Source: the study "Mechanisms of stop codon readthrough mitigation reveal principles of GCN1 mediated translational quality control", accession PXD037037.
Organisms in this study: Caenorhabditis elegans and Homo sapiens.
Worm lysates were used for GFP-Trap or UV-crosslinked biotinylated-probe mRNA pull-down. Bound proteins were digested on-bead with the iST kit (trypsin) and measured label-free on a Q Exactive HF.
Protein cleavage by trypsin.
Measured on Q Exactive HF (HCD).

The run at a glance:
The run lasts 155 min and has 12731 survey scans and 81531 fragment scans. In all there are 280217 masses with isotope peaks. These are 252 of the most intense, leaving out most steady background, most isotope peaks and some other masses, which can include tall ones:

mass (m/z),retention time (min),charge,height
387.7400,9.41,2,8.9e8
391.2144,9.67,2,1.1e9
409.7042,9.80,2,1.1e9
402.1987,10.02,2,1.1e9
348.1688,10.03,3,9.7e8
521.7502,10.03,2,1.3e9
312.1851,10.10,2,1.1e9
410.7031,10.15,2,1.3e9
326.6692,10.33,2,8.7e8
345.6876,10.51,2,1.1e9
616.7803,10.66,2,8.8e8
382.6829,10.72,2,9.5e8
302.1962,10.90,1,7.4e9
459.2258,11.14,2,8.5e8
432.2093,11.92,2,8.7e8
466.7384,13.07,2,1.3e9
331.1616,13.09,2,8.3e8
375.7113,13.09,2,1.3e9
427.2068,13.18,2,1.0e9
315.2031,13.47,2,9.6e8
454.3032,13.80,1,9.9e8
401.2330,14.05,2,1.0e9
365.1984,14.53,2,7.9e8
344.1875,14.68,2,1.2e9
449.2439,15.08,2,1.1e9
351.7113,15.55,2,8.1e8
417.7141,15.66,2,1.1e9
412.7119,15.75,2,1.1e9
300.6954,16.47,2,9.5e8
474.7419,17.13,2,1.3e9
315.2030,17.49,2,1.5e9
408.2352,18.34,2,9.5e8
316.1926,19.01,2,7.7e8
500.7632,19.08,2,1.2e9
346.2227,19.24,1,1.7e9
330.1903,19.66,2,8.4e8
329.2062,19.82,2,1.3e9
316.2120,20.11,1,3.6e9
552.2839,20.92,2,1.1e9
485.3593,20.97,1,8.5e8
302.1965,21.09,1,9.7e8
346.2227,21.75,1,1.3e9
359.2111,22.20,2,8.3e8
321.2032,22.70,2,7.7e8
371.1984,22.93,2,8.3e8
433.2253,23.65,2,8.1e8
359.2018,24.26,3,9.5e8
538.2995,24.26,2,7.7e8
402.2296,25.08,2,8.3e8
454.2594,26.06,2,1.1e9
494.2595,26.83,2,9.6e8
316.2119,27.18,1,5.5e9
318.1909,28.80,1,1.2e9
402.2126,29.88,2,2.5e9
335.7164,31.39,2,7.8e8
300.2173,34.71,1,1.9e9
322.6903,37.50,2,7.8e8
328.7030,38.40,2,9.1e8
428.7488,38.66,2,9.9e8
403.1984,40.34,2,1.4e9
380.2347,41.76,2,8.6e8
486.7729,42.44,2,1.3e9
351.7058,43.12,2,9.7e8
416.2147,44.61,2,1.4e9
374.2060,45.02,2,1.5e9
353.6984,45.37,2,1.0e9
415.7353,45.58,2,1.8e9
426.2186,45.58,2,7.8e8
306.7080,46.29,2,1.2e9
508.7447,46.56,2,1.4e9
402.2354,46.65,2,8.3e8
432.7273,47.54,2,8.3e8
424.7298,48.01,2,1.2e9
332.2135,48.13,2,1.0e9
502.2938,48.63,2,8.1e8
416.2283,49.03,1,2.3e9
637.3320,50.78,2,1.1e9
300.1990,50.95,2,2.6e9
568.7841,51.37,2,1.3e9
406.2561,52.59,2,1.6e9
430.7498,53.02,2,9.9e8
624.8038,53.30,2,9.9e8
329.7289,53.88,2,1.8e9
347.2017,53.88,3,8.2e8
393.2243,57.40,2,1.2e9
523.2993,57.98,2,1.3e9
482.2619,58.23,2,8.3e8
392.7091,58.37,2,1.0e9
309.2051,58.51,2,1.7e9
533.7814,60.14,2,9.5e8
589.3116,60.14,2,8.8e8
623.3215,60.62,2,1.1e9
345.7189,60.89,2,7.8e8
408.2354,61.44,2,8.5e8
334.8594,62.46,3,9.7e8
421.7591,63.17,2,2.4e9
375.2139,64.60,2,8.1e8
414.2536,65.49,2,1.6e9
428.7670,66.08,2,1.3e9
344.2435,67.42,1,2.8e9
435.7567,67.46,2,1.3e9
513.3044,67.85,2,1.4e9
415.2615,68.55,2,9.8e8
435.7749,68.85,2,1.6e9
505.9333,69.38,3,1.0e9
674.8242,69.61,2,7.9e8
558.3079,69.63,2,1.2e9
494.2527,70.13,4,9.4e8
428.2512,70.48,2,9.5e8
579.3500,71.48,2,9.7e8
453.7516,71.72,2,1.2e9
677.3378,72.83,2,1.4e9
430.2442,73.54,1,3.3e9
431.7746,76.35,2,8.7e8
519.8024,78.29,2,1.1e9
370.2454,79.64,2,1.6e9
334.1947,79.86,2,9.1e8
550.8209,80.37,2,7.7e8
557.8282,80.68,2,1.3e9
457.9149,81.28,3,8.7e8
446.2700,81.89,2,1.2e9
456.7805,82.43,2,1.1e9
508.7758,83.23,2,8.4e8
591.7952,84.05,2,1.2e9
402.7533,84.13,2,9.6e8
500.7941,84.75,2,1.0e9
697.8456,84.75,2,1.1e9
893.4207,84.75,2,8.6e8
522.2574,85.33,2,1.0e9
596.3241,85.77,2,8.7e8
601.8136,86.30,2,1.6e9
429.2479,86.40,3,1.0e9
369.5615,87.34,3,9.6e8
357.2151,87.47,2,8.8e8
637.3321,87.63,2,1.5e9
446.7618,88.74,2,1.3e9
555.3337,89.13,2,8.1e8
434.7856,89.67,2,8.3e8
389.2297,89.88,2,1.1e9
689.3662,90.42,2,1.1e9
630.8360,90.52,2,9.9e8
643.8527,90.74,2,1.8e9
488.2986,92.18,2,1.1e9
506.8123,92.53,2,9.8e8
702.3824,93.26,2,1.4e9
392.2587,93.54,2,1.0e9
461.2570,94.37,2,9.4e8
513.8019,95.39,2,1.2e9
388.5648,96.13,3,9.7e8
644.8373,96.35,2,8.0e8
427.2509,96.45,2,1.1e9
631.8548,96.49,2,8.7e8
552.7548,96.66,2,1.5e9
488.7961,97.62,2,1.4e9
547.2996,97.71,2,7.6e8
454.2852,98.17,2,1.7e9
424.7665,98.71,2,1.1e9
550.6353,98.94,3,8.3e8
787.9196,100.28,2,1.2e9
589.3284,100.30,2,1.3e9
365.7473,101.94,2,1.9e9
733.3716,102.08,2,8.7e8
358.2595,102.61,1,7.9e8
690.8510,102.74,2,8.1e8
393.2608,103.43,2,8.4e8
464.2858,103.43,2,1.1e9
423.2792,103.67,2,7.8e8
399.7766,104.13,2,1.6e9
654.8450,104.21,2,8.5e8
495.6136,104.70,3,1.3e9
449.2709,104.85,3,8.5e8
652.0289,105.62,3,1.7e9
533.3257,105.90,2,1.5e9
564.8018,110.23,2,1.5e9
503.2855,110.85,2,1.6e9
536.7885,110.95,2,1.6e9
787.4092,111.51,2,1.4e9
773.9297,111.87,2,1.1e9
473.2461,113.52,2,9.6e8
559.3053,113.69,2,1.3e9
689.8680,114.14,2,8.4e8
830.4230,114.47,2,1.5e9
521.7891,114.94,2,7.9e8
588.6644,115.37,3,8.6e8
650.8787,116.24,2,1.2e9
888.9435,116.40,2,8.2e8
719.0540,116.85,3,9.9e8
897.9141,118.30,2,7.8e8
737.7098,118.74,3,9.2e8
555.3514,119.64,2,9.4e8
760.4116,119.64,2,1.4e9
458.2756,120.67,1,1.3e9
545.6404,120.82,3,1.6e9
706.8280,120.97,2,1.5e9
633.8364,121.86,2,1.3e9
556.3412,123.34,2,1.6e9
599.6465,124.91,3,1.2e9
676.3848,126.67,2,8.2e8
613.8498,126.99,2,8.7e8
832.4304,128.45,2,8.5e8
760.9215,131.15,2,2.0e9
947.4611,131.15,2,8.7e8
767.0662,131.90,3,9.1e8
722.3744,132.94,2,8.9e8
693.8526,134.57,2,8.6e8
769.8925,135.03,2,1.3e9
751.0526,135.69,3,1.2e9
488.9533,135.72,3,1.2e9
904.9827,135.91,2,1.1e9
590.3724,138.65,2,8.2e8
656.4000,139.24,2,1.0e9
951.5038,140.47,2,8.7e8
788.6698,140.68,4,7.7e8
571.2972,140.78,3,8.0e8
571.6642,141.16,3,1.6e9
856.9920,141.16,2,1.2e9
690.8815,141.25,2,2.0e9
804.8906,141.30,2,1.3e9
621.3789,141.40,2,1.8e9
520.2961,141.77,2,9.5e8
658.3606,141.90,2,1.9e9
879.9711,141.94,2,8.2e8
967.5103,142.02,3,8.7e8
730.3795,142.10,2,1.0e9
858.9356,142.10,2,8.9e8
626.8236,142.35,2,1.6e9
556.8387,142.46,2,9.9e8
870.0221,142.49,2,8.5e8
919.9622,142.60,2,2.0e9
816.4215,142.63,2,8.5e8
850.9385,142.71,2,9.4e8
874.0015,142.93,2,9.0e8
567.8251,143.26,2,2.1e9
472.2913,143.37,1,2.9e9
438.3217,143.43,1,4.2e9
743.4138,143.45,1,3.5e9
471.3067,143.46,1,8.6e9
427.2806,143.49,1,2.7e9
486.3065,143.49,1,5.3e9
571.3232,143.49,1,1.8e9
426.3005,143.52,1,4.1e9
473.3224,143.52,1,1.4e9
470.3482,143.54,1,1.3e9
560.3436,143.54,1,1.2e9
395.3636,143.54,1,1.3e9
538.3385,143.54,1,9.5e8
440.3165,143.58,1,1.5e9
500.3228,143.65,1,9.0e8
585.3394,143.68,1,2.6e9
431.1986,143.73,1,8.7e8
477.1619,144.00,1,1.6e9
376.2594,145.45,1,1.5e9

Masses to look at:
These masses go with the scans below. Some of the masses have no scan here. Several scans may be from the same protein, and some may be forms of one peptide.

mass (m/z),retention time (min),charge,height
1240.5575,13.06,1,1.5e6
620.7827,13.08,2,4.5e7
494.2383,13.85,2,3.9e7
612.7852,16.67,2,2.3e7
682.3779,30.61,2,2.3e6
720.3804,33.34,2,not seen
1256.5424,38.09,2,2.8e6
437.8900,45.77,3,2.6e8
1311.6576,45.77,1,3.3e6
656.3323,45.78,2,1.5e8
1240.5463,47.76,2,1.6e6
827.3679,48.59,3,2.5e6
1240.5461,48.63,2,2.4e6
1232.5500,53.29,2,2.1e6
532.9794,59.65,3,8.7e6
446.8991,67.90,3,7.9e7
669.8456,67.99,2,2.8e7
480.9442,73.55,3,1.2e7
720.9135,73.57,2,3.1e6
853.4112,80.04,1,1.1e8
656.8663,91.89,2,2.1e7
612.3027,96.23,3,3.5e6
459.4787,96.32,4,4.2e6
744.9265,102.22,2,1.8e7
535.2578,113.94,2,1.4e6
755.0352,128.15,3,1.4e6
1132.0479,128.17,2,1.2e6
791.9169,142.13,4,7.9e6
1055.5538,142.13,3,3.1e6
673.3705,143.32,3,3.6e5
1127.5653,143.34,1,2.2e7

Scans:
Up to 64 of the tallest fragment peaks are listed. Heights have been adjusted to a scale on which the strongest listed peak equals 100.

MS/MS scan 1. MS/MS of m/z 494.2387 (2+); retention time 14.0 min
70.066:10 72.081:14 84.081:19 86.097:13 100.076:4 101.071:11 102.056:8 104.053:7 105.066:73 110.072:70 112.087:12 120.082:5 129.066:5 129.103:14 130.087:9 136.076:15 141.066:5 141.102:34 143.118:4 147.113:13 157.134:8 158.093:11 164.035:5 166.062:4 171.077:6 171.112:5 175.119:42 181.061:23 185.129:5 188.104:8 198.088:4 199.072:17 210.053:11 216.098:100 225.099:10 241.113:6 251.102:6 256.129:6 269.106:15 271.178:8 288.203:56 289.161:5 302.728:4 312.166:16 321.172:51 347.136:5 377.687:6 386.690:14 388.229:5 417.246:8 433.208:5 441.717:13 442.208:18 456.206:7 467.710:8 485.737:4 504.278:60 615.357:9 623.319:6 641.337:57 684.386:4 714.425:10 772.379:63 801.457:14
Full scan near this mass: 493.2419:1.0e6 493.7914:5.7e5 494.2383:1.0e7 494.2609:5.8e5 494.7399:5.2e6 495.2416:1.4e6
Call: SQMHSELR
Match probability: 99%
Source protein: Nematode cuticle collagen N-terminal domain-containing protein (col-122, Q22183)
Explained peaks:
imm. L/I: 86.10
imm. Q: 101.07
imm. E: 102.06
imm. M: 104.05
imm. H: 110.07
imm. R-17: 112.09
y1-17: 158.09
y1: 175.12
a2: 188.10
b2-18: 198.09
b2-17: 199.07
b2: 216.10
int. HS: 225.10
int. MH-28: 241.11
int. MH: 269.11
y2-17: 271.18
y2: 288.20
y5-18^2+: 312.17
y5^2+: 321.17
b3: 347.14
y6-18^2+: 377.69
y6^2+: 386.69
y3: 417.25
y7-18^2+: 441.72
y7-17^2+: 442.21
y4: 504.28
y5: 641.34
y6: 772.38

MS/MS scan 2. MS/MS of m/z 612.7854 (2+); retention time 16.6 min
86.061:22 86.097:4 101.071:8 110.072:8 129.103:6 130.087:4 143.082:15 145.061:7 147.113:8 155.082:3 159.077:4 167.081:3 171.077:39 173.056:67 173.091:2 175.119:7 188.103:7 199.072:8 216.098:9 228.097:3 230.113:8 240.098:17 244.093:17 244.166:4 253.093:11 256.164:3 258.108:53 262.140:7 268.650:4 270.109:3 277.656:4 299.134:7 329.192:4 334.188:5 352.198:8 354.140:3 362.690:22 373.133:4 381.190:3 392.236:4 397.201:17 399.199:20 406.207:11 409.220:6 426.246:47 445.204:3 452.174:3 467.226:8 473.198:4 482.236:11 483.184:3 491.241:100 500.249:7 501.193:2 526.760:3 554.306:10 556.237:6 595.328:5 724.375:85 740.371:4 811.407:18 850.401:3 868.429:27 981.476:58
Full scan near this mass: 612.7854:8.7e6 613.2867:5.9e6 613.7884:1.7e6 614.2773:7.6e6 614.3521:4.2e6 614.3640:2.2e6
Call: DGAP(+15.99)GSP(+15.99)GQPGPR
Match probability: 75%
Source protein: Nematode cuticle collagen N-terminal domain-containing protein (col-122, Q22183), if the peptide is right
Explained peaks:
imm. Q: 101.07
int. P(+15.99)G-28: 143.08
a2: 145.06
int. PG: 155.08
int. P(+15.99)G: 171.08
b2: 173.06
y1: 175.12
a3: 216.10
int. P(+15.99)GS-18: 240.10
b3: 244.09
int. P(+15.99)GS: 258.11
int. P(+15.99)GQ: 299.13
y3: 329.19
y7^2+: 362.69
y8-18^2+: 397.20
y8^2+: 406.21
y4-17: 409.22
y4: 426.25
a6: 473.20
y10-18^2+: 482.24
b6-18: 483.18
y10^2+: 491.24
b6: 501.19
y11^2+: 526.76
y5: 554.31
int. P(+15.99)GSP(+15.99)GQ: 556.24
y7: 724.38
y8: 811.41
y9: 868.43
y10: 981.48

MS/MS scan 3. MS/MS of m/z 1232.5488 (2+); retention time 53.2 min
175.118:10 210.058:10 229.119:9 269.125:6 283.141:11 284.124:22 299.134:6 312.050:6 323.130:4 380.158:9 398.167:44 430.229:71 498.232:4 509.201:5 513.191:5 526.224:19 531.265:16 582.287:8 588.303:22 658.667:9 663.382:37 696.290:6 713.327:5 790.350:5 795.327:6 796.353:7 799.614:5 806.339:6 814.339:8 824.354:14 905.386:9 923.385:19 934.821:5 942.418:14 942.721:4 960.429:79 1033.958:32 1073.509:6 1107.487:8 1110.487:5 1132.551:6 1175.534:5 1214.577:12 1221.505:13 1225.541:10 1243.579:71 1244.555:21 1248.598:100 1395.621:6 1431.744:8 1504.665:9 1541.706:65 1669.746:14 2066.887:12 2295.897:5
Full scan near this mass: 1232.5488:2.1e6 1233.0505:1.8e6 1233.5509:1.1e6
Call: GGPGEPGQDGAP(+15.99)GQP(+15.99)GLP(+15.99)GSDGTPGEK
Match probability: 40%
Source protein: Nematode cuticle collagen N-terminal domain-containing protein (col-122, Q22183), if the peptide is right
Explained peaks:
b4: 269.13
int. PGQ: 283.14
int. PGE: 284.12
int. P(+15.99)GQ: 299.13
b5-18: 380.16
b5: 398.17
y4: 430.23
int. PGQDGA: 526.22
int. P(+15.99)GQP(+15.99)GL: 582.29
y6: 588.30
y8: 790.35
b9: 795.33
b11: 923.39
y10-18: 942.42
y10: 960.43
y22^2+: 1033.96
y11: 1073.51
y25^2+: 1175.53
b14: 1221.51
y13: 1243.58
b17: 1504.67
y16: 1541.71

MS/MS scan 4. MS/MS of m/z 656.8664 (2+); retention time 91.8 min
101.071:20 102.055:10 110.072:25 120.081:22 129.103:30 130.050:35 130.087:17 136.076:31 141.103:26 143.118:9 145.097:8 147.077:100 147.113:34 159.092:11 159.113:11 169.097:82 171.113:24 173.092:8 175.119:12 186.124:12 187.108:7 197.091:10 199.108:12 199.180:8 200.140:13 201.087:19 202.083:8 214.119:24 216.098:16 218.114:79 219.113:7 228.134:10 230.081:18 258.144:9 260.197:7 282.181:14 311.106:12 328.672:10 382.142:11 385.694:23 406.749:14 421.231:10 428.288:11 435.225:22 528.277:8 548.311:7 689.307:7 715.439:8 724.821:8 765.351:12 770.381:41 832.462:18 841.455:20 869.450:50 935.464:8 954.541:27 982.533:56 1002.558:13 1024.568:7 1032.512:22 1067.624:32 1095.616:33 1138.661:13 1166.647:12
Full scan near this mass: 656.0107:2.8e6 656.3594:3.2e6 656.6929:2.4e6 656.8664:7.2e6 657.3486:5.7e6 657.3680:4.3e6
Call: REELQNVIIAQ
Match probability: 99%
Source protein: Large ribosomal subunit protein eL36 (rpl-36, P49181)
Explained peaks:
imm. Q: 101.07
imm. E: 102.06
y1-17: 130.05
y1: 147.08
y2-17: 201.09
y2: 218.11
b5^2+: 328.67
b6^2+: 385.69
b7^2+: 435.23
b4: 528.28
b9^2+: 548.31
b6: 770.38
a7: 841.46
b7: 869.45
a8: 954.54
b8: 982.53
a9: 1067.62
b9: 1095.62
a10: 1138.66
b10: 1166.65

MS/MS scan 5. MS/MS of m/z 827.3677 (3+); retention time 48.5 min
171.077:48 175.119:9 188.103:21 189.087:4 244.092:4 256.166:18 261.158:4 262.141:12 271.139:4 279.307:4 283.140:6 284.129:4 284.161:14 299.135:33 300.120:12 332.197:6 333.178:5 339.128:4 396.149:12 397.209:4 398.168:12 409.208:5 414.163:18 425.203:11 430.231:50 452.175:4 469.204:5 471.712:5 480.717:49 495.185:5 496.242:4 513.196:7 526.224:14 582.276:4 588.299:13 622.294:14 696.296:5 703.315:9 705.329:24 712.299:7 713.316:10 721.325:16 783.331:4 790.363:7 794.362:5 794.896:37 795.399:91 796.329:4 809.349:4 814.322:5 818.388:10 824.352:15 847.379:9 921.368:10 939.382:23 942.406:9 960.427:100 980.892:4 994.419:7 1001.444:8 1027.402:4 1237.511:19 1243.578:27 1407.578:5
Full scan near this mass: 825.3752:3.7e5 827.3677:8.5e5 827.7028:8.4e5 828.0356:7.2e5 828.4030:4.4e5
Call: GGP(+15.99)GEPGQDGAP(+15.99)GQP(+15.99)GLP(+15.99)GSDGTPGEK
Match probability: 35%
Source protein: Nematode cuticle collagen N-terminal domain-containing protein (col-122, Q22183), if the peptide is right
Explained peaks:
int. GP(+15.99): 171.08
int. QD: 244.09
int. PGQ: 283.14
int. P(+15.99)GL: 284.16
int. P(+15.99)GQ: 299.14
int. P(+15.99)GE: 300.12
y3: 333.18
b5-18: 396.15
int. P(+15.99)GLP(+15.99): 397.21
int. PGQD: 398.17
b5: 414.16
y4: 430.23
int. P(+15.99)GQP(+15.99)G: 469.20
y10-18^2+: 471.71
y10^2+: 480.72
int. PGQDGA: 526.22
y6: 588.30
y13^2+: 622.29
b8: 696.30
y8: 790.36
y9: 847.38
b11-18: 921.37
b11: 939.38
y10-18: 942.41
y10: 960.43
b14: 1237.51
y13: 1243.58
b16: 1407.58

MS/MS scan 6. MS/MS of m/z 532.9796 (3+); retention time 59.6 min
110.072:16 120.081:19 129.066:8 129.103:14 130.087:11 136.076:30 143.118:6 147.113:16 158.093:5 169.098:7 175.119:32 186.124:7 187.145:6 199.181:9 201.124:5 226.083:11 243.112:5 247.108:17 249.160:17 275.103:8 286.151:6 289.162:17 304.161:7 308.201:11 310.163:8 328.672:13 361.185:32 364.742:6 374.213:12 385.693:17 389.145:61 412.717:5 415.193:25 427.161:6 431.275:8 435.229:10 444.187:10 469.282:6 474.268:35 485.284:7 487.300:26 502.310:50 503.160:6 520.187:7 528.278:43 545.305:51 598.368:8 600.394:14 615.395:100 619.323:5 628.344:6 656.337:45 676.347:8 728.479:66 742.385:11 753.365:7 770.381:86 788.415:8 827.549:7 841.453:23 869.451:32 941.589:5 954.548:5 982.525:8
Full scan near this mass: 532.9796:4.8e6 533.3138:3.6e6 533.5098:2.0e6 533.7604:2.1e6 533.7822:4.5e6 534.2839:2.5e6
Compared with scan 4, the neutral mass is about 284.20 Da heavier. The peaks in common include scan 4's b4, b5^2+, b6, b6^2+, b7, b7^2+ and b8. Shifted by that mass: that scan's y1 to 431.28 (y3 here), y2 to 502.31 (y4 here).
Call: REELQNVIIAQRK
Match probability: 99%
Source protein: Large ribosomal subunit protein eL36 (rpl-36, P49181)
Explained peaks:
y1-18: 129.10
y1-17: 130.09
y1: 147.11
b2: 286.15
y5^2+: 308.20
b5^2+: 328.67
y6^2+: 364.74
b6^2+: 385.69
b3: 415.19
y3: 431.28
b7^2+: 435.23
y4-17: 485.28
y4: 502.31
b4: 528.28
y5-17: 598.37
y5: 615.40
a5: 628.34
b5: 656.34
y6: 728.48
a6: 742.39
b6: 770.38
y7: 827.55
a7: 841.45
b7: 869.45
y8: 941.59
b8: 982.53

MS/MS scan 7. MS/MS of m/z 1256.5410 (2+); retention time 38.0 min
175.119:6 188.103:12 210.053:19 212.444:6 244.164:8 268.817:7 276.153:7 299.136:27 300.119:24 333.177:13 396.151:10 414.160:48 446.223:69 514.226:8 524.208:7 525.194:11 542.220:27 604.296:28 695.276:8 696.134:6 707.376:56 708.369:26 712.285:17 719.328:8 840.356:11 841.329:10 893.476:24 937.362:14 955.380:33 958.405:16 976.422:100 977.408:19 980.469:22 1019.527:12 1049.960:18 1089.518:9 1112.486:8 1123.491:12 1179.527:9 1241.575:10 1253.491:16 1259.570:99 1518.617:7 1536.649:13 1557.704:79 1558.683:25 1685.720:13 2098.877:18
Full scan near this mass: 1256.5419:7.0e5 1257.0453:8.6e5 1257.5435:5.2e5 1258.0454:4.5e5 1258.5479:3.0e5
Call: GGP(+15.99)GEP(+15.99)GQDGAP(+15.99)GQP(+15.99)GLP(+15.99)GSDGTP(+15.99)GEK
Match probability: 35%
Source protein: Nematode cuticle collagen N-terminal domain-containing protein (col-122, Q22183), if the peptide is right
Explained peaks:
y2: 276.15
int. P(+15.99)GQ: 299.14
int. P(+15.99)GE: 300.12
y3: 333.18
b5-18: 396.15
b5: 414.16
y4: 446.22
int. P(+15.99)GQDGA: 542.22
y6: 604.30
b8-17: 695.28
b8: 712.29
y7: 719.33
b11-18: 937.36
b11: 955.38
y10-18: 958.41
y10: 976.42
y22^2+: 1049.96
y11: 1089.52
y13-18: 1241.58
b14: 1253.49
y13: 1259.57
b17-18: 1518.62
b17: 1536.65
y16: 1557.70
y22: 2098.88

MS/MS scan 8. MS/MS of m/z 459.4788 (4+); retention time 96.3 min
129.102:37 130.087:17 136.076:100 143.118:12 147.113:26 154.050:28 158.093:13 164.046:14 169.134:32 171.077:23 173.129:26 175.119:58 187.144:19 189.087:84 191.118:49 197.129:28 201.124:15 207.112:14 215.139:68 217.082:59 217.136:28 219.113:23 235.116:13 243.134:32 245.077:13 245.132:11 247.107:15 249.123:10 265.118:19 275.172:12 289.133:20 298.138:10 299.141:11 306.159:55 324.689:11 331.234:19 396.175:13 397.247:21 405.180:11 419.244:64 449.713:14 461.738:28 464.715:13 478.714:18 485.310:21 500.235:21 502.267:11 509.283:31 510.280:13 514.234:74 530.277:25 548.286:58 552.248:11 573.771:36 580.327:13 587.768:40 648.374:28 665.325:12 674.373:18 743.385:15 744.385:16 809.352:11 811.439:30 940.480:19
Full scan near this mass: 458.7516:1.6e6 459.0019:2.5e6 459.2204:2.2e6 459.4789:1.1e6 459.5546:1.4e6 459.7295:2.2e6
Call: AFEEHRQEFIELMR
Match probability: 99%
Source protein: Calx-beta domain-containing protein (ncx-2, H2KYP2)
Explained peaks:
y1-17: 158.09
y1: 175.12
a2: 191.12
b2: 219.11
y2-17: 289.13
y2: 306.16
int. QEF: 405.18
y3: 419.24
b7^2+: 449.71
b8^2+: 514.23
y4-18: 530.28
y4: 548.29
b9^2+: 587.77

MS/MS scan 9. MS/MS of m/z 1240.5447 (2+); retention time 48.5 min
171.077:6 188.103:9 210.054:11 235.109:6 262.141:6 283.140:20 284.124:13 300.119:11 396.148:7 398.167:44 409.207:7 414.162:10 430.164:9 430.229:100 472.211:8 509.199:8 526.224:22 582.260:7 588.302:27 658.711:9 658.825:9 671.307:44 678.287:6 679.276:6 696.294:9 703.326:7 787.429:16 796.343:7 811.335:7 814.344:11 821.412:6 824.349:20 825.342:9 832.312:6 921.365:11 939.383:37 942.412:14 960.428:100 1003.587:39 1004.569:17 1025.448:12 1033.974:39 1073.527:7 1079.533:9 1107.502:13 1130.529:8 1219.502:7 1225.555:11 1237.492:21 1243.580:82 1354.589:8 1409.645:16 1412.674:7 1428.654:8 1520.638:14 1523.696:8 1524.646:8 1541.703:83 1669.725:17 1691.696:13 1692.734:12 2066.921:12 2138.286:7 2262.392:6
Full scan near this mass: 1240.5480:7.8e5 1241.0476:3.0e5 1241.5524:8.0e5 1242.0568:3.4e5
Call: GGP(+15.99)GEPGQDGAP(+15.99)GQP(+15.99)GLP(+15.99)GSDGTPGEK
Match probability: 35%
Source protein: Nematode cuticle collagen N-terminal domain-containing protein (col-122, Q22183), if the peptide is right
Explained peaks:
int. GP(+15.99): 171.08
int. PGQ: 283.14
int. GEP: 284.12
int. P(+15.99)GE: 300.12
b5-18: 396.15
int. PGQD: 398.17
b5: 414.16
y4: 430.23
int. PGQDGA: 526.22
y6: 588.30
b8-18: 678.29
b8-17: 679.28
b8: 696.29
y7: 703.33
b9: 811.34
b11-18: 921.37
b11: 939.38
y10-18: 942.41
y10: 960.43
y22-17^2+: 1025.45
y22^2+: 1033.97
y11: 1073.53
y12: 1130.53
b14-18: 1219.50
y13-18: 1225.56
b14: 1237.49
y13: 1243.58
y14-17: 1354.59
y15: 1428.65
b17: 1520.64
y16-18: 1523.70
y16: 1541.70
y22: 2066.92

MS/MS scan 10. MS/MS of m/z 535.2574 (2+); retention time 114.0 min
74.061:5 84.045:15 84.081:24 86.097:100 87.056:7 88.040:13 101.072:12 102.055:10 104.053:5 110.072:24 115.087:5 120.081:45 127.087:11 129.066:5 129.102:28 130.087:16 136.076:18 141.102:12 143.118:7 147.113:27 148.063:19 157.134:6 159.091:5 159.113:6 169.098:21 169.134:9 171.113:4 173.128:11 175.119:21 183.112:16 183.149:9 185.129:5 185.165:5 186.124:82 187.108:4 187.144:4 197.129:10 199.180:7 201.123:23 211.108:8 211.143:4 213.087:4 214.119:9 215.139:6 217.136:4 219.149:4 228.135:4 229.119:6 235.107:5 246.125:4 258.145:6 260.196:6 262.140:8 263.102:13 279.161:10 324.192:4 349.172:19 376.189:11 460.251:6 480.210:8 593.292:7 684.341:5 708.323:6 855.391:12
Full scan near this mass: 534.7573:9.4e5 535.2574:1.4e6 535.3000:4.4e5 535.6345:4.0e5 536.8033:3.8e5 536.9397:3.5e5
Call: NVFDLMSDK at M+1
Match probability: 99%
Source protein: Cap-specific mRNA (nucleoside-2'-O-)-methyltransferase 1 (cmtr-1, Q9NAA5)
Explained peaks:
imm. K-17: 84.08
imm. L/I: 86.10
a1: 87.06
imm. D: 88.04
imm. M: 104.05
imm. F: 120.08
y1-18: 129.10
y1-17: 130.09
y1: 147.11
a2: 186.12
int. DL-28: 201.12
b2: 214.12
int. DL: 229.12
int. FD-28: 235.11
y2: 262.14
int. FD: 263.10
y3: 349.17
int. FDL: 376.19
y4: 480.21
y5: 593.29
y6: 708.32
y7: 855.39

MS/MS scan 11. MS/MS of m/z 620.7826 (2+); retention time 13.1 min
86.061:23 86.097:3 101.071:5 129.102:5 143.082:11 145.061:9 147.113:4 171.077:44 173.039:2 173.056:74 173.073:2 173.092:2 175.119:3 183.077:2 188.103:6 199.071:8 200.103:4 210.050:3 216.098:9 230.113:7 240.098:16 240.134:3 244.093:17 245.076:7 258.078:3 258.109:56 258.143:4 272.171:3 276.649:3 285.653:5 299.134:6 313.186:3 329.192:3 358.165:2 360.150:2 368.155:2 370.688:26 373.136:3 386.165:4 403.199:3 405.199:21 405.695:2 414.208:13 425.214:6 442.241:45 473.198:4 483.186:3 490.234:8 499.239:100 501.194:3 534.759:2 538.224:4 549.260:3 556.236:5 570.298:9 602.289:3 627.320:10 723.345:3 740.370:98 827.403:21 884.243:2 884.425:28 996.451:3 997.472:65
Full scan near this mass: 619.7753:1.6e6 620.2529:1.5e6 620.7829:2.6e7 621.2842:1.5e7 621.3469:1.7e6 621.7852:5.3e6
Call: DGAP(+15.99)GSP(+15.99)GQP(+15.99)GPR
Match probability: 90%
Source protein: Nematode cuticle collagen N-terminal domain-containing protein (col-122, Q22183)
Explained peaks:
imm. Q: 101.07
int. P(+15.99)G-28: 143.08
a2: 145.06
int. P(+15.99)G: 171.08
b2: 173.06
y1: 175.12
a3: 216.10
int. P(+15.99)GS-18: 240.10
b3: 244.09
int. P(+15.99)GS: 258.11
y2: 272.17
int. P(+15.99)GQ: 299.13
y3: 329.19
y7^2+: 370.69
int. SP(+15.99)GQ: 386.17
y8-18^2+: 405.20
y8-17^2+: 405.70
y8^2+: 414.21
y4-17: 425.21
y4: 442.24
a6: 473.20
b6-18: 483.19
y10-18^2+: 490.23
y10^2+: 499.24
b6: 501.19
y11^2+: 534.76
int. P(+15.99)GSP(+15.99)GQ: 556.24
y5: 570.30
y6: 627.32
y7-17: 723.35
y7: 740.37
y8: 827.40
y9: 884.43
y10: 997.47

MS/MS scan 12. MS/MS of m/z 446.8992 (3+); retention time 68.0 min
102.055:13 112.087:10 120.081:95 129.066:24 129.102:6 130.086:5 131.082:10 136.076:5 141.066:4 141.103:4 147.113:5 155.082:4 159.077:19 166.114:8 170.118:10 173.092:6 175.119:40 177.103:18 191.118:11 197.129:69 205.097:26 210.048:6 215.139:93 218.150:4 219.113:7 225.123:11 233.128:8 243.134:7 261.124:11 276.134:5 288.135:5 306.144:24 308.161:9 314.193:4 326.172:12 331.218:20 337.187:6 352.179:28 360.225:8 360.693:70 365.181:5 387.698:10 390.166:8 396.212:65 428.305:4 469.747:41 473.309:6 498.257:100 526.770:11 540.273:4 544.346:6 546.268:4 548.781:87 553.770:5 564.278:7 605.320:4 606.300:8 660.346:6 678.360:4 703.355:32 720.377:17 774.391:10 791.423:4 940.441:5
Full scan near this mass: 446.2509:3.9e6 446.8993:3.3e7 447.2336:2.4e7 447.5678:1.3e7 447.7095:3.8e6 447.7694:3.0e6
Call: EITGFAPYERR
Match probability: 99%
Source protein: Large ribosomal subunit protein eL36 (rpl-36, P49181)
Explained peaks:
a1: 102.06
imm. R-17: 112.09
imm. F: 120.08
int. TG-28: 131.08
imm. Y: 136.08
int. TG-18: 141.07
int. TG: 159.08
y2^2+: 166.11
y1: 175.12
int. GF-28: 177.10
int. FA-28: 191.12
int. GF: 205.10
a2: 215.14
int. FA: 219.11
b2-18: 225.12
int. PY-28: 233.13
b2: 243.13
int. PY: 261.12
int. GFA: 276.13
int. TGF-18: 288.14
int. TGF: 306.14
y2-17: 314.19
b3-18: 326.17
y2: 331.22
y5-17^2+: 352.18
y5^2+: 360.69
y6-17^2+: 387.70
int. PYE: 390.17
y6^2+: 396.21
y7^2+: 469.75
y8^2+: 498.26
y9-17^2+: 540.27
int. PYER: 546.27
y9^2+: 548.78
y10^2+: 605.32
y4-17: 606.30
y5-17: 703.36
y5: 720.38
y6-17: 774.39
y6: 791.42

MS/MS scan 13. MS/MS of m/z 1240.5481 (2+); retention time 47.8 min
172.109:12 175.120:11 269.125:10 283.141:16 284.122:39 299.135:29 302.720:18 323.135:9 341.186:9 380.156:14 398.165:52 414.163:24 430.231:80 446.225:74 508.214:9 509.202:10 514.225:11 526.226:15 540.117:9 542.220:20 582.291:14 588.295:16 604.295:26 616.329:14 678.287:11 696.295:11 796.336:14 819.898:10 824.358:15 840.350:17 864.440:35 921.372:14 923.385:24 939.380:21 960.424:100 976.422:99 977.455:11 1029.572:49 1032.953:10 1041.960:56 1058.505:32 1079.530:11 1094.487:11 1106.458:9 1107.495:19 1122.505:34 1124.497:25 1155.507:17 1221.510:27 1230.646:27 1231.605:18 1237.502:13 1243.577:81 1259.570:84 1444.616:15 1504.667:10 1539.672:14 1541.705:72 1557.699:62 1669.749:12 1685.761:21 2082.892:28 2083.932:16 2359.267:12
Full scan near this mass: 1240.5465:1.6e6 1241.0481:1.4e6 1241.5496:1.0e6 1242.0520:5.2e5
Call: GGPGEP(+15.99)GQDGAPGQP(+15.99)GLP(+15.99)GSDGTP(+15.99)GEK
Match probability: 20%
Alternatives: GGPGEP(+15.99)GQDGAP(+15.99)GQPGLP(+15.99)GSDGTP(+15.99)GEK (confidence 15%)
The site of the modification is ambiguous.
Source protein: Nematode cuticle collagen N-terminal domain-containing protein (col-122, Q22183), if the peptide is right
Explained peaks (top candidate):
b4: 269.13
int. PGQ: 283.14
int. PGE: 284.12
int. P(+15.99)GQ: 299.14
b5-18: 380.16
b5: 398.17
int. P(+15.99)GQD: 414.16
y4: 446.23
int. P(+15.99)GQDGA: 542.22
y6: 604.30
b8-18: 678.29
b8: 696.30
b11-18: 921.37
b11: 939.38
y10: 976.42
y22-18^2+: 1032.95
y22^2+: 1041.96
b14: 1221.51
y13: 1259.57
b17: 1504.67
y16: 1541.71
y18: 1669.75
y22: 2082.89

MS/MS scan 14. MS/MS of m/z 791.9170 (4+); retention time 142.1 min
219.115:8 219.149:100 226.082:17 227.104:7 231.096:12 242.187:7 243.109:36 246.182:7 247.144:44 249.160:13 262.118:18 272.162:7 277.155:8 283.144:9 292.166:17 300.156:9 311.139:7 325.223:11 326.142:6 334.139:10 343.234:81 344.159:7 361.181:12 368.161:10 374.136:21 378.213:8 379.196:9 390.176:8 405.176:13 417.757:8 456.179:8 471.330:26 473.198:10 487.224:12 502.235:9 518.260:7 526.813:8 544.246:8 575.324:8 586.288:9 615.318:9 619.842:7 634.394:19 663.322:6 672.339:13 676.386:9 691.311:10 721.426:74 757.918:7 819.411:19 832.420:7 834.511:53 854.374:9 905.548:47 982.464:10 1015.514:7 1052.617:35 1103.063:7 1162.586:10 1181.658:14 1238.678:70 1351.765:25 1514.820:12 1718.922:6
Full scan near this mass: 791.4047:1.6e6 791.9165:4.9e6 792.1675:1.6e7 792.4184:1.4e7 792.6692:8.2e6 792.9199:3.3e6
Call: VFNQTEIKPEM(+15.99)IGFYLGEFAISYKPVK
Match probability: 99%
Source protein: Small ribosomal subunit protein uS19 (rps-15, Q9XVP0)
Explained peaks:
int. FA: 219.12
a2: 219.15
int. PE: 227.10
int. TE: 231.10
int. IK: 242.19
int. NQ: 243.11
y2: 246.18
b2: 247.14
int. YL-28: 249.16
int. FN: 262.12
int. AIS: 272.16
int. YL: 277.16
int. FY-28: 283.14
int. YK: 292.17
int. LGE: 300.16
int. FY: 311.14
y3-18: 325.22
int. GEF: 334.14
y3: 343.23
b3-17: 344.16
int. GFY: 368.16
int. PEM(+15.99): 374.14
int. SYK: 379.20
int. FNQ: 390.18
int. GEFA: 405.18
y7^2+: 417.76
y4: 471.33
int. NQTE: 473.20
int. PEM(+15.99)I: 487.22
int. KPEM(+15.99): 502.24
y9^2+: 526.81
int. PEM(+15.99)IG: 544.25
y11^2+: 619.84
y5: 634.39
y12^2+: 676.39
int. PEM(+15.99)IGF: 691.31
y6: 721.43
y13^2+: 757.92
b7: 832.42
y7: 834.51
y8: 905.55
y9: 1052.62
y19^2+: 1103.06
y10: 1181.66
y11: 1238.68
y12: 1351.77
y13: 1514.82
y15: 1718.92

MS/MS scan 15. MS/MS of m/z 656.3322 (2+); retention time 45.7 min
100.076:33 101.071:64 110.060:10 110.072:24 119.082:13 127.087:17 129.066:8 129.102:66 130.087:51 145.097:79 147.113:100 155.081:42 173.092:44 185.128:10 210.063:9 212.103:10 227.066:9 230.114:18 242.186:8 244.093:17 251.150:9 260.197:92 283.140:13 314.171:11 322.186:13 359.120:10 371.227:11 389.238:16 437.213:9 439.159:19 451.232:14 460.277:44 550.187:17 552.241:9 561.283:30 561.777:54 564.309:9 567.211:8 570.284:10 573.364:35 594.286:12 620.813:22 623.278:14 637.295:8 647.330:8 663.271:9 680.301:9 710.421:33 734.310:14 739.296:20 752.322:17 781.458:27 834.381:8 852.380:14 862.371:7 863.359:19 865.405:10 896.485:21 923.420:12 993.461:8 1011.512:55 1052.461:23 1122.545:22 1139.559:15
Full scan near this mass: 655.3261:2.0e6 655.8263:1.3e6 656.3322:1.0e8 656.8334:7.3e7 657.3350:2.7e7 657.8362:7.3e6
Call: ATQDDAHLAELK
Match probability: 99%
Source protein: Small ribosomal subunit protein uS19 (rps-15, Q9XVP0)
Explained peaks:
imm. Q: 101.07
imm. H: 110.07
y1-18: 129.10
y1-17: 130.09
a2: 145.10
y1: 147.11
b2-18: 155.08
b2: 173.09
int. LA: 185.13
int. TQ-18: 212.10
int. TQ: 230.11
y2-18: 242.19
int. QD: 244.09
int. HL: 251.15
y2: 260.20
b3-18: 283.14
int. LAE: 314.17
int. AHL: 322.19
int. QDD: 359.12
y3-18: 371.23
y3: 389.24
int. DAHL: 437.21
int. DDAH: 439.16
int. HLAE: 451.23
y4: 460.28
y10-18^2+: 561.28
y10-17^2+: 561.78
y10^2+: 570.28
y5: 573.36
y11^2+: 620.81
p-18^2+: 647.33
y6: 710.42
b7: 739.30
y7: 781.46
b8-18: 834.38
b8: 852.38
y8: 896.49
b9: 923.42
y9: 1011.51
b10: 1052.46
y10-17: 1122.55
y10: 1139.56

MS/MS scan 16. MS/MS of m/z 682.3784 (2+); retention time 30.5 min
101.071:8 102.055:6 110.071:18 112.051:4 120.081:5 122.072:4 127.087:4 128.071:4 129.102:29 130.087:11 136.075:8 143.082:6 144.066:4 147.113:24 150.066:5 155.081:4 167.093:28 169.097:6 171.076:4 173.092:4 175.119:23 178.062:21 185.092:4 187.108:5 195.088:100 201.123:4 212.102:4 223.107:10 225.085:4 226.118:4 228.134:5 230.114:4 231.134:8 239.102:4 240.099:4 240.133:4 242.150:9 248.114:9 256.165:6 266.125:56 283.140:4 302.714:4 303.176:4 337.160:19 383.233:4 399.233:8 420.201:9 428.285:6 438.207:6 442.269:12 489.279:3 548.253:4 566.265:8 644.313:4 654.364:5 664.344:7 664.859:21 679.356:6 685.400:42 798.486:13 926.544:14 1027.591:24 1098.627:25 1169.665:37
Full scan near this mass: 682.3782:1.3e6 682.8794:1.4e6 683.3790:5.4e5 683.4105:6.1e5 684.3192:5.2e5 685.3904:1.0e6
Call: GHAATQLPVK(+58.01)QR
Match probability: 75%
Source protein: Large ribosomal subunit protein eL36 (rpl-36, P49181), if the peptide is right
Explained peaks:
imm. Q: 101.07
imm. H: 110.07
int. AA: 143.08
int. AT-18: 155.08
a2: 167.09
int. AT: 173.09
y1: 175.12
b2: 195.09
int. TQ-18: 212.10
int. TQ: 230.11
int. QL: 242.15
b3-18: 248.11
b3: 266.13
y2: 303.18
b4: 337.16
b5-18: 420.20
b5: 438.21
y3: 489.28
b6-18: 548.25
b6: 566.27
b7: 679.36
y5: 685.40
y6: 798.49
y7: 926.54
y8: 1027.59
y9: 1098.63
y10: 1169.67

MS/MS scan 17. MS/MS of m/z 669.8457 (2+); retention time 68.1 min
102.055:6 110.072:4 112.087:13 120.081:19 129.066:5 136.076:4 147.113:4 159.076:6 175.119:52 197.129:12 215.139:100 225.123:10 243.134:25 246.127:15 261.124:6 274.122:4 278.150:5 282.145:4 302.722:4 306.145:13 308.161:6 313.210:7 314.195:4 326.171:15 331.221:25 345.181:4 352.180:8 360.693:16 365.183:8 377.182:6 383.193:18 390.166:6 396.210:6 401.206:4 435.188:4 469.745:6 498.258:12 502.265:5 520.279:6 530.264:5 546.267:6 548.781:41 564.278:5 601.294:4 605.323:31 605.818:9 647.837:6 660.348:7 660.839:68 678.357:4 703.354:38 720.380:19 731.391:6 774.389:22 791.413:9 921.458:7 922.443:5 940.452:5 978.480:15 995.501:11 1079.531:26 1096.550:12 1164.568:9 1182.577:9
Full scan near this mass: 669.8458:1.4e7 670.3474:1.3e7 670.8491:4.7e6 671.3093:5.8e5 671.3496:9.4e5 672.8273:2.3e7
The same neutral mass as scan 12, at another charge and at about the same time. Shared peaks include scan 12's y5, y5^2+, y6, y6^2+, y7^2+, y8^2+, y9^2+ and y10^2+.
Call: EITGFAPYERR
Match probability: 99%
Source protein: Large ribosomal subunit protein eL36 (rpl-36, P49181)
Explained peaks:
a1: 102.06
imm. R-17: 112.09
imm. F: 120.08
imm. Y: 136.08
int. TG: 159.08
y1: 175.12
a2: 215.14
b2-18: 225.12
b2: 243.13
int. PY: 261.12
int. TGF: 306.15
y2-18: 313.21
y2-17: 314.20
b3-18: 326.17
y2: 331.22
y5-17^2+: 352.18
y5^2+: 360.69
int. TGFA: 377.18
b4-18: 383.19
int. PYE: 390.17
y6^2+: 396.21
b4: 401.21
y7^2+: 469.75
y8^2+: 498.26
b5-18: 530.26
int. PYER: 546.27
y9^2+: 548.78
b6-18: 601.29
y10^2+: 605.32
p-18^2+: 660.84
y5-17: 703.35
y5: 720.38
y6-17: 774.39
y6: 791.41
y7-17: 921.46
y8-17: 978.48
y8: 995.50
y9-17: 1079.53
y9: 1096.55
b10: 1164.57

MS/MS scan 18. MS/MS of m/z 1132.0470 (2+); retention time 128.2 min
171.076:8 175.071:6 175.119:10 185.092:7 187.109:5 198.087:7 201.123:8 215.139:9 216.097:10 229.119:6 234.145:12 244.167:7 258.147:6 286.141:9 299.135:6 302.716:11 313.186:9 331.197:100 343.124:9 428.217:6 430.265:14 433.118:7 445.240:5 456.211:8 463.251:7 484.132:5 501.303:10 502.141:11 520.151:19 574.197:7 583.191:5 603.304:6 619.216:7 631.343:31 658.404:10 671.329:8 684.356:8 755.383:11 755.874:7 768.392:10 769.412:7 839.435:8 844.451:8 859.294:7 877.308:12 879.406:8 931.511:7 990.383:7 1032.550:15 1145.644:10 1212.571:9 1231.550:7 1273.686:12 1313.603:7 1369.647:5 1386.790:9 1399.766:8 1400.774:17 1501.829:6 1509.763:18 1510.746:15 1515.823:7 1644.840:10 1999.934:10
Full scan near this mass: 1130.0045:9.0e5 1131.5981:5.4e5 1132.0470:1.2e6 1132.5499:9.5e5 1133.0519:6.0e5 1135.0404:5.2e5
Call: SSDDDVEEIQITSETIAVPSK
Match probability: 99%
Source protein: WD repeat-containing protein 74 (CELE_T06E6.1, O45757)
Explained peaks:
b2: 175.07
int. PS: 185.09
int. VE-28: 201.12
int. IT: 215.14
int. VE: 229.12
y2: 234.15
y3-18: 313.19
y3: 331.20
y4: 430.27
int. SDDD: 433.12
y5: 501.30
b5-18: 502.14
b5: 520.15
b6: 619.22
b8-18: 859.29
b8: 877.31
y9: 931.51
b9: 990.38
y10: 1032.55
y11: 1145.64
b11: 1231.55
y12: 1273.69
y13: 1386.79
y14: 1515.82
y15: 1644.84
Apparently also in the isolation window: QSSGLYSLSSVVSVTSSSQPVTC(+57.02)NVAHPATNTK/3 at m/z 1131.89, with b2 216.10, y4 463.25, y6 631.34, y8 839.44, y11 1212.57, y19 1999.93

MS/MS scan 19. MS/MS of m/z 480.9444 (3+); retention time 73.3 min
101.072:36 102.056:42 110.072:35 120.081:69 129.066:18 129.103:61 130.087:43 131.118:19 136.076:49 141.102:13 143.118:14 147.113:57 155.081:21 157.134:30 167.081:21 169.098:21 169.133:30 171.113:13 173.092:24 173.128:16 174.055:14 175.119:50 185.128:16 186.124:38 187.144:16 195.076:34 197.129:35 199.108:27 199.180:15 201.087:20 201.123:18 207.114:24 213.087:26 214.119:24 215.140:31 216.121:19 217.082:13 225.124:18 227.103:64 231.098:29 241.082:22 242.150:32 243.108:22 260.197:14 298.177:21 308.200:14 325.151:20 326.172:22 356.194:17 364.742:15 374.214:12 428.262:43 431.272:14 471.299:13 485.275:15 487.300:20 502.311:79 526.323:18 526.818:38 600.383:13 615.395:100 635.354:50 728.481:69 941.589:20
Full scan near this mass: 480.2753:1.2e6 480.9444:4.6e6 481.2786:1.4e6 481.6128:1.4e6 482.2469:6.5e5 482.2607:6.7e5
Relative to scan 6, this peptide measures about 156.11 Da lighter. Shared peaks include that scan's y1, y3, y4, y5, y5^2+, y6, y6^2+ and y8.
Call: EELQNVIIAQRK
Match probability: 99%
Source protein: Large ribosomal subunit protein eL36 (rpl-36, P49181)
Explained peaks:
imm. Q: 101.07
a1: 102.06
y1-18: 129.10
y1-17: 130.09
y1: 147.11
a2: 231.10
b2-18: 241.08
y5^2+: 308.20
int. LQN: 356.19
y6^2+: 364.74
y3: 431.27
y8^2+: 471.30
y4: 502.31
y9-17^2+: 526.82
y5: 615.40
y6: 728.48
y8: 941.59

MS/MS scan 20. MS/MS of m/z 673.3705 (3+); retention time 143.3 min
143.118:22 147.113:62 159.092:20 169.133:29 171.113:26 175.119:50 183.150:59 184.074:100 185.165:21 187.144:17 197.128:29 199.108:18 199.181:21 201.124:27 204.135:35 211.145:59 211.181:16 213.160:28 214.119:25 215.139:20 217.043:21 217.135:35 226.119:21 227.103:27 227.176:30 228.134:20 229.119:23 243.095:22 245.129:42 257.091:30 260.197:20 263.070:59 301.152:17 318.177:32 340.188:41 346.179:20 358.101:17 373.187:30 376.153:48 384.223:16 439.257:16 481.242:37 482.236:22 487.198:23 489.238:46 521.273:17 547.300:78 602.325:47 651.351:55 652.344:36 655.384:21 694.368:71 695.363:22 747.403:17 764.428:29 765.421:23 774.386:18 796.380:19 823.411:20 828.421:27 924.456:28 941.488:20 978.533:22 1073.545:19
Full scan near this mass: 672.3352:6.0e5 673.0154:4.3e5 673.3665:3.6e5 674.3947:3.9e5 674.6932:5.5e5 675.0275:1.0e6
Call: unknown

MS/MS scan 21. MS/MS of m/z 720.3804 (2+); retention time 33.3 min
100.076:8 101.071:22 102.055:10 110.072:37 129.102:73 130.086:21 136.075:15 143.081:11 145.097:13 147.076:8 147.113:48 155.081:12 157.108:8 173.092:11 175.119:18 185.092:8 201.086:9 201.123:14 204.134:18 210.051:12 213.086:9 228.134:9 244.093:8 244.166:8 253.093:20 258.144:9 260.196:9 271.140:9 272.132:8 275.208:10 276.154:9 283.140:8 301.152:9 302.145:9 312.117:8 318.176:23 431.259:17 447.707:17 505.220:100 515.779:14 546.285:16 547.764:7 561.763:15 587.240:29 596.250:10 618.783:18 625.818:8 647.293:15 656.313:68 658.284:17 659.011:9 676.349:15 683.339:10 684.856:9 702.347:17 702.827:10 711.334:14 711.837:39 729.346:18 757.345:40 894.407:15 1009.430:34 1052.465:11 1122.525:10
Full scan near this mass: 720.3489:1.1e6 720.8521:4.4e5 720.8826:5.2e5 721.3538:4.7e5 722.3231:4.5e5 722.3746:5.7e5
Against scan 15, the neutral mass is about 128.10 Da heavier. The peaks in common include scan 15's b2, b10 and y1. Shifted by that mass, divided by the ion's charge: that scan's y11^2+ to 684.86 (y12^2+ here).
Call: ATQDDAHLAELKK
Match probability: 99%
Source protein: Small ribosomal subunit protein uS19 (rps-15, Q9XVP0)
Explained peaks:
imm. Q: 101.07
imm. E: 102.06
imm. H: 110.07
y1-18: 129.10
y1-17: 130.09
a2: 145.10
y1: 147.11
b2-18: 155.08
b2: 173.09
y2: 275.21
b3-18: 283.14
b3: 301.15
y11-17^2+: 625.82
y12-17^2+: 676.35
y12^2+: 684.86
b10: 1052.47
Apparently also in the isolation window: RDAEDAVHDLNGK/2 at m/z 720.35, with y2 204.13, y3 318.18, y4 431.26, y5 546.29, b5 587.24, b6 658.28, b7 757.35, b8 894.41, b9 1009.43, b10 1122.53

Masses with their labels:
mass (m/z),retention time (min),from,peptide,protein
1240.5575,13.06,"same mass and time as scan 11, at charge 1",DGAP(+15.99)GSP(+15.99)GQP(+15.99)GPR,col-122
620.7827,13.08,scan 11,DGAP(+15.99)GSP(+15.99)GQP(+15.99)GPR,col-122
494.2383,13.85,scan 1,SQMHSELR,col-122
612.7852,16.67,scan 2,DGAP(+15.99)GSP(+15.99)GQPGPR (uncertain),"col-122, if the peptide is right"
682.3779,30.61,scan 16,GHAATQLPVK(+58.01)QR (uncertain),"rpl-36, if the peptide is right"
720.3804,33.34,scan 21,ATQDDAHLAELKK,rps-15
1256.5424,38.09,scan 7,GGP(+15.99)GEP(+15.99)GQDGAP(+15.99)GQP(+15.99)GLP(+15.99)GSDGTP(+15.99)GEK (only a guess),"col-122, if the peptide is right"
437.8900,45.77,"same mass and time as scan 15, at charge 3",ATQDDAHLAELK,rps-15
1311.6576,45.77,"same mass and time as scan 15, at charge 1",ATQDDAHLAELK,rps-15
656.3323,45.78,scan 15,ATQDDAHLAELK,rps-15
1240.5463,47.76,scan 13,GGPGEP(+15.99)GQDGAPGQP(+15.99)GLP(+15.99)GSDGTP(+15.99)GEK (only a guess),"col-122, if the peptide is right"
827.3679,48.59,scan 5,GGP(+15.99)GEPGQDGAP(+15.99)GQP(+15.99)GLP(+15.99)GSDGTPGEK (only a guess),"col-122, if the peptide is right"
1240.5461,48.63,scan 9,GGP(+15.99)GEPGQDGAP(+15.99)GQP(+15.99)GLP(+15.99)GSDGTPGEK (only a guess),"col-122, if the peptide is right"
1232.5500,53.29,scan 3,GGPGEPGQDGAP(+15.99)GQP(+15.99)GLP(+15.99)GSDGTPGEK (only a guess),"col-122, if the peptide is right"
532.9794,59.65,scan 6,REELQNVIIAQRK,rpl-36
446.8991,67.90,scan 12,EITGFAPYERR,rpl-36
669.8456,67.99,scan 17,EITGFAPYERR,rpl-36
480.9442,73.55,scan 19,EELQNVIIAQRK,rpl-36
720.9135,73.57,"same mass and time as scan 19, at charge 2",EELQNVIIAQRK,rpl-36
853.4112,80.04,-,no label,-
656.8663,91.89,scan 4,REELQNVIIAQ,rpl-36
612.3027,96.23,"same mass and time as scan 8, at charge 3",AFEEHRQEFIELMR,ncx-2
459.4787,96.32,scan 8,AFEEHRQEFIELMR,ncx-2
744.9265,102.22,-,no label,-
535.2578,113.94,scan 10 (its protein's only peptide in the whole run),NVFDLMSDK at M+1,cmtr-1 (rests on one peptide)
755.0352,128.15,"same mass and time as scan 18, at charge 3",SSDDDVEEIQITSETIAVPSK,WD repeat-containing protein 74 (O45757)
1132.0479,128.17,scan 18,SSDDDVEEIQITSETIAVPSK,WD repeat-containing protein 74 (O45757)
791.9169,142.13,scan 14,VFNQTEIKPEM(+15.99)IGFYLGEFAISYKPVK,rps-15
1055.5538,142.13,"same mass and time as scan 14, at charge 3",VFNQTEIKPEM(+15.99)IGFYLGEFAISYKPVK,rps-15
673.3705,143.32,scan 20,no label,-
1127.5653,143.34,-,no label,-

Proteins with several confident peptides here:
- Scans 1 and 11: 2 peptides of Nematode cuticle collagen N-terminal domain-containing protein (col-122, Q22183). These scans cover residues 43-50 and 240-252 of its 300 residues. Scans 2, 3, 5, 7, 9 and 13 may belong here too.
- Scans 4, 6, 12, 17 and 19: 4 peptides of Large ribosomal subunit protein eL36 (rpl-36, P49181). These scans cover residues 48-58 and 89-101 of its 104 residues. Scan 16 may belong here too.
- Scans 14, 15 and 21: 3 peptides of Small ribosomal subunit protein uS19 (rps-15, Q9XVP0). These scans cover residues 2-14 and 107-133 of its 151 residues.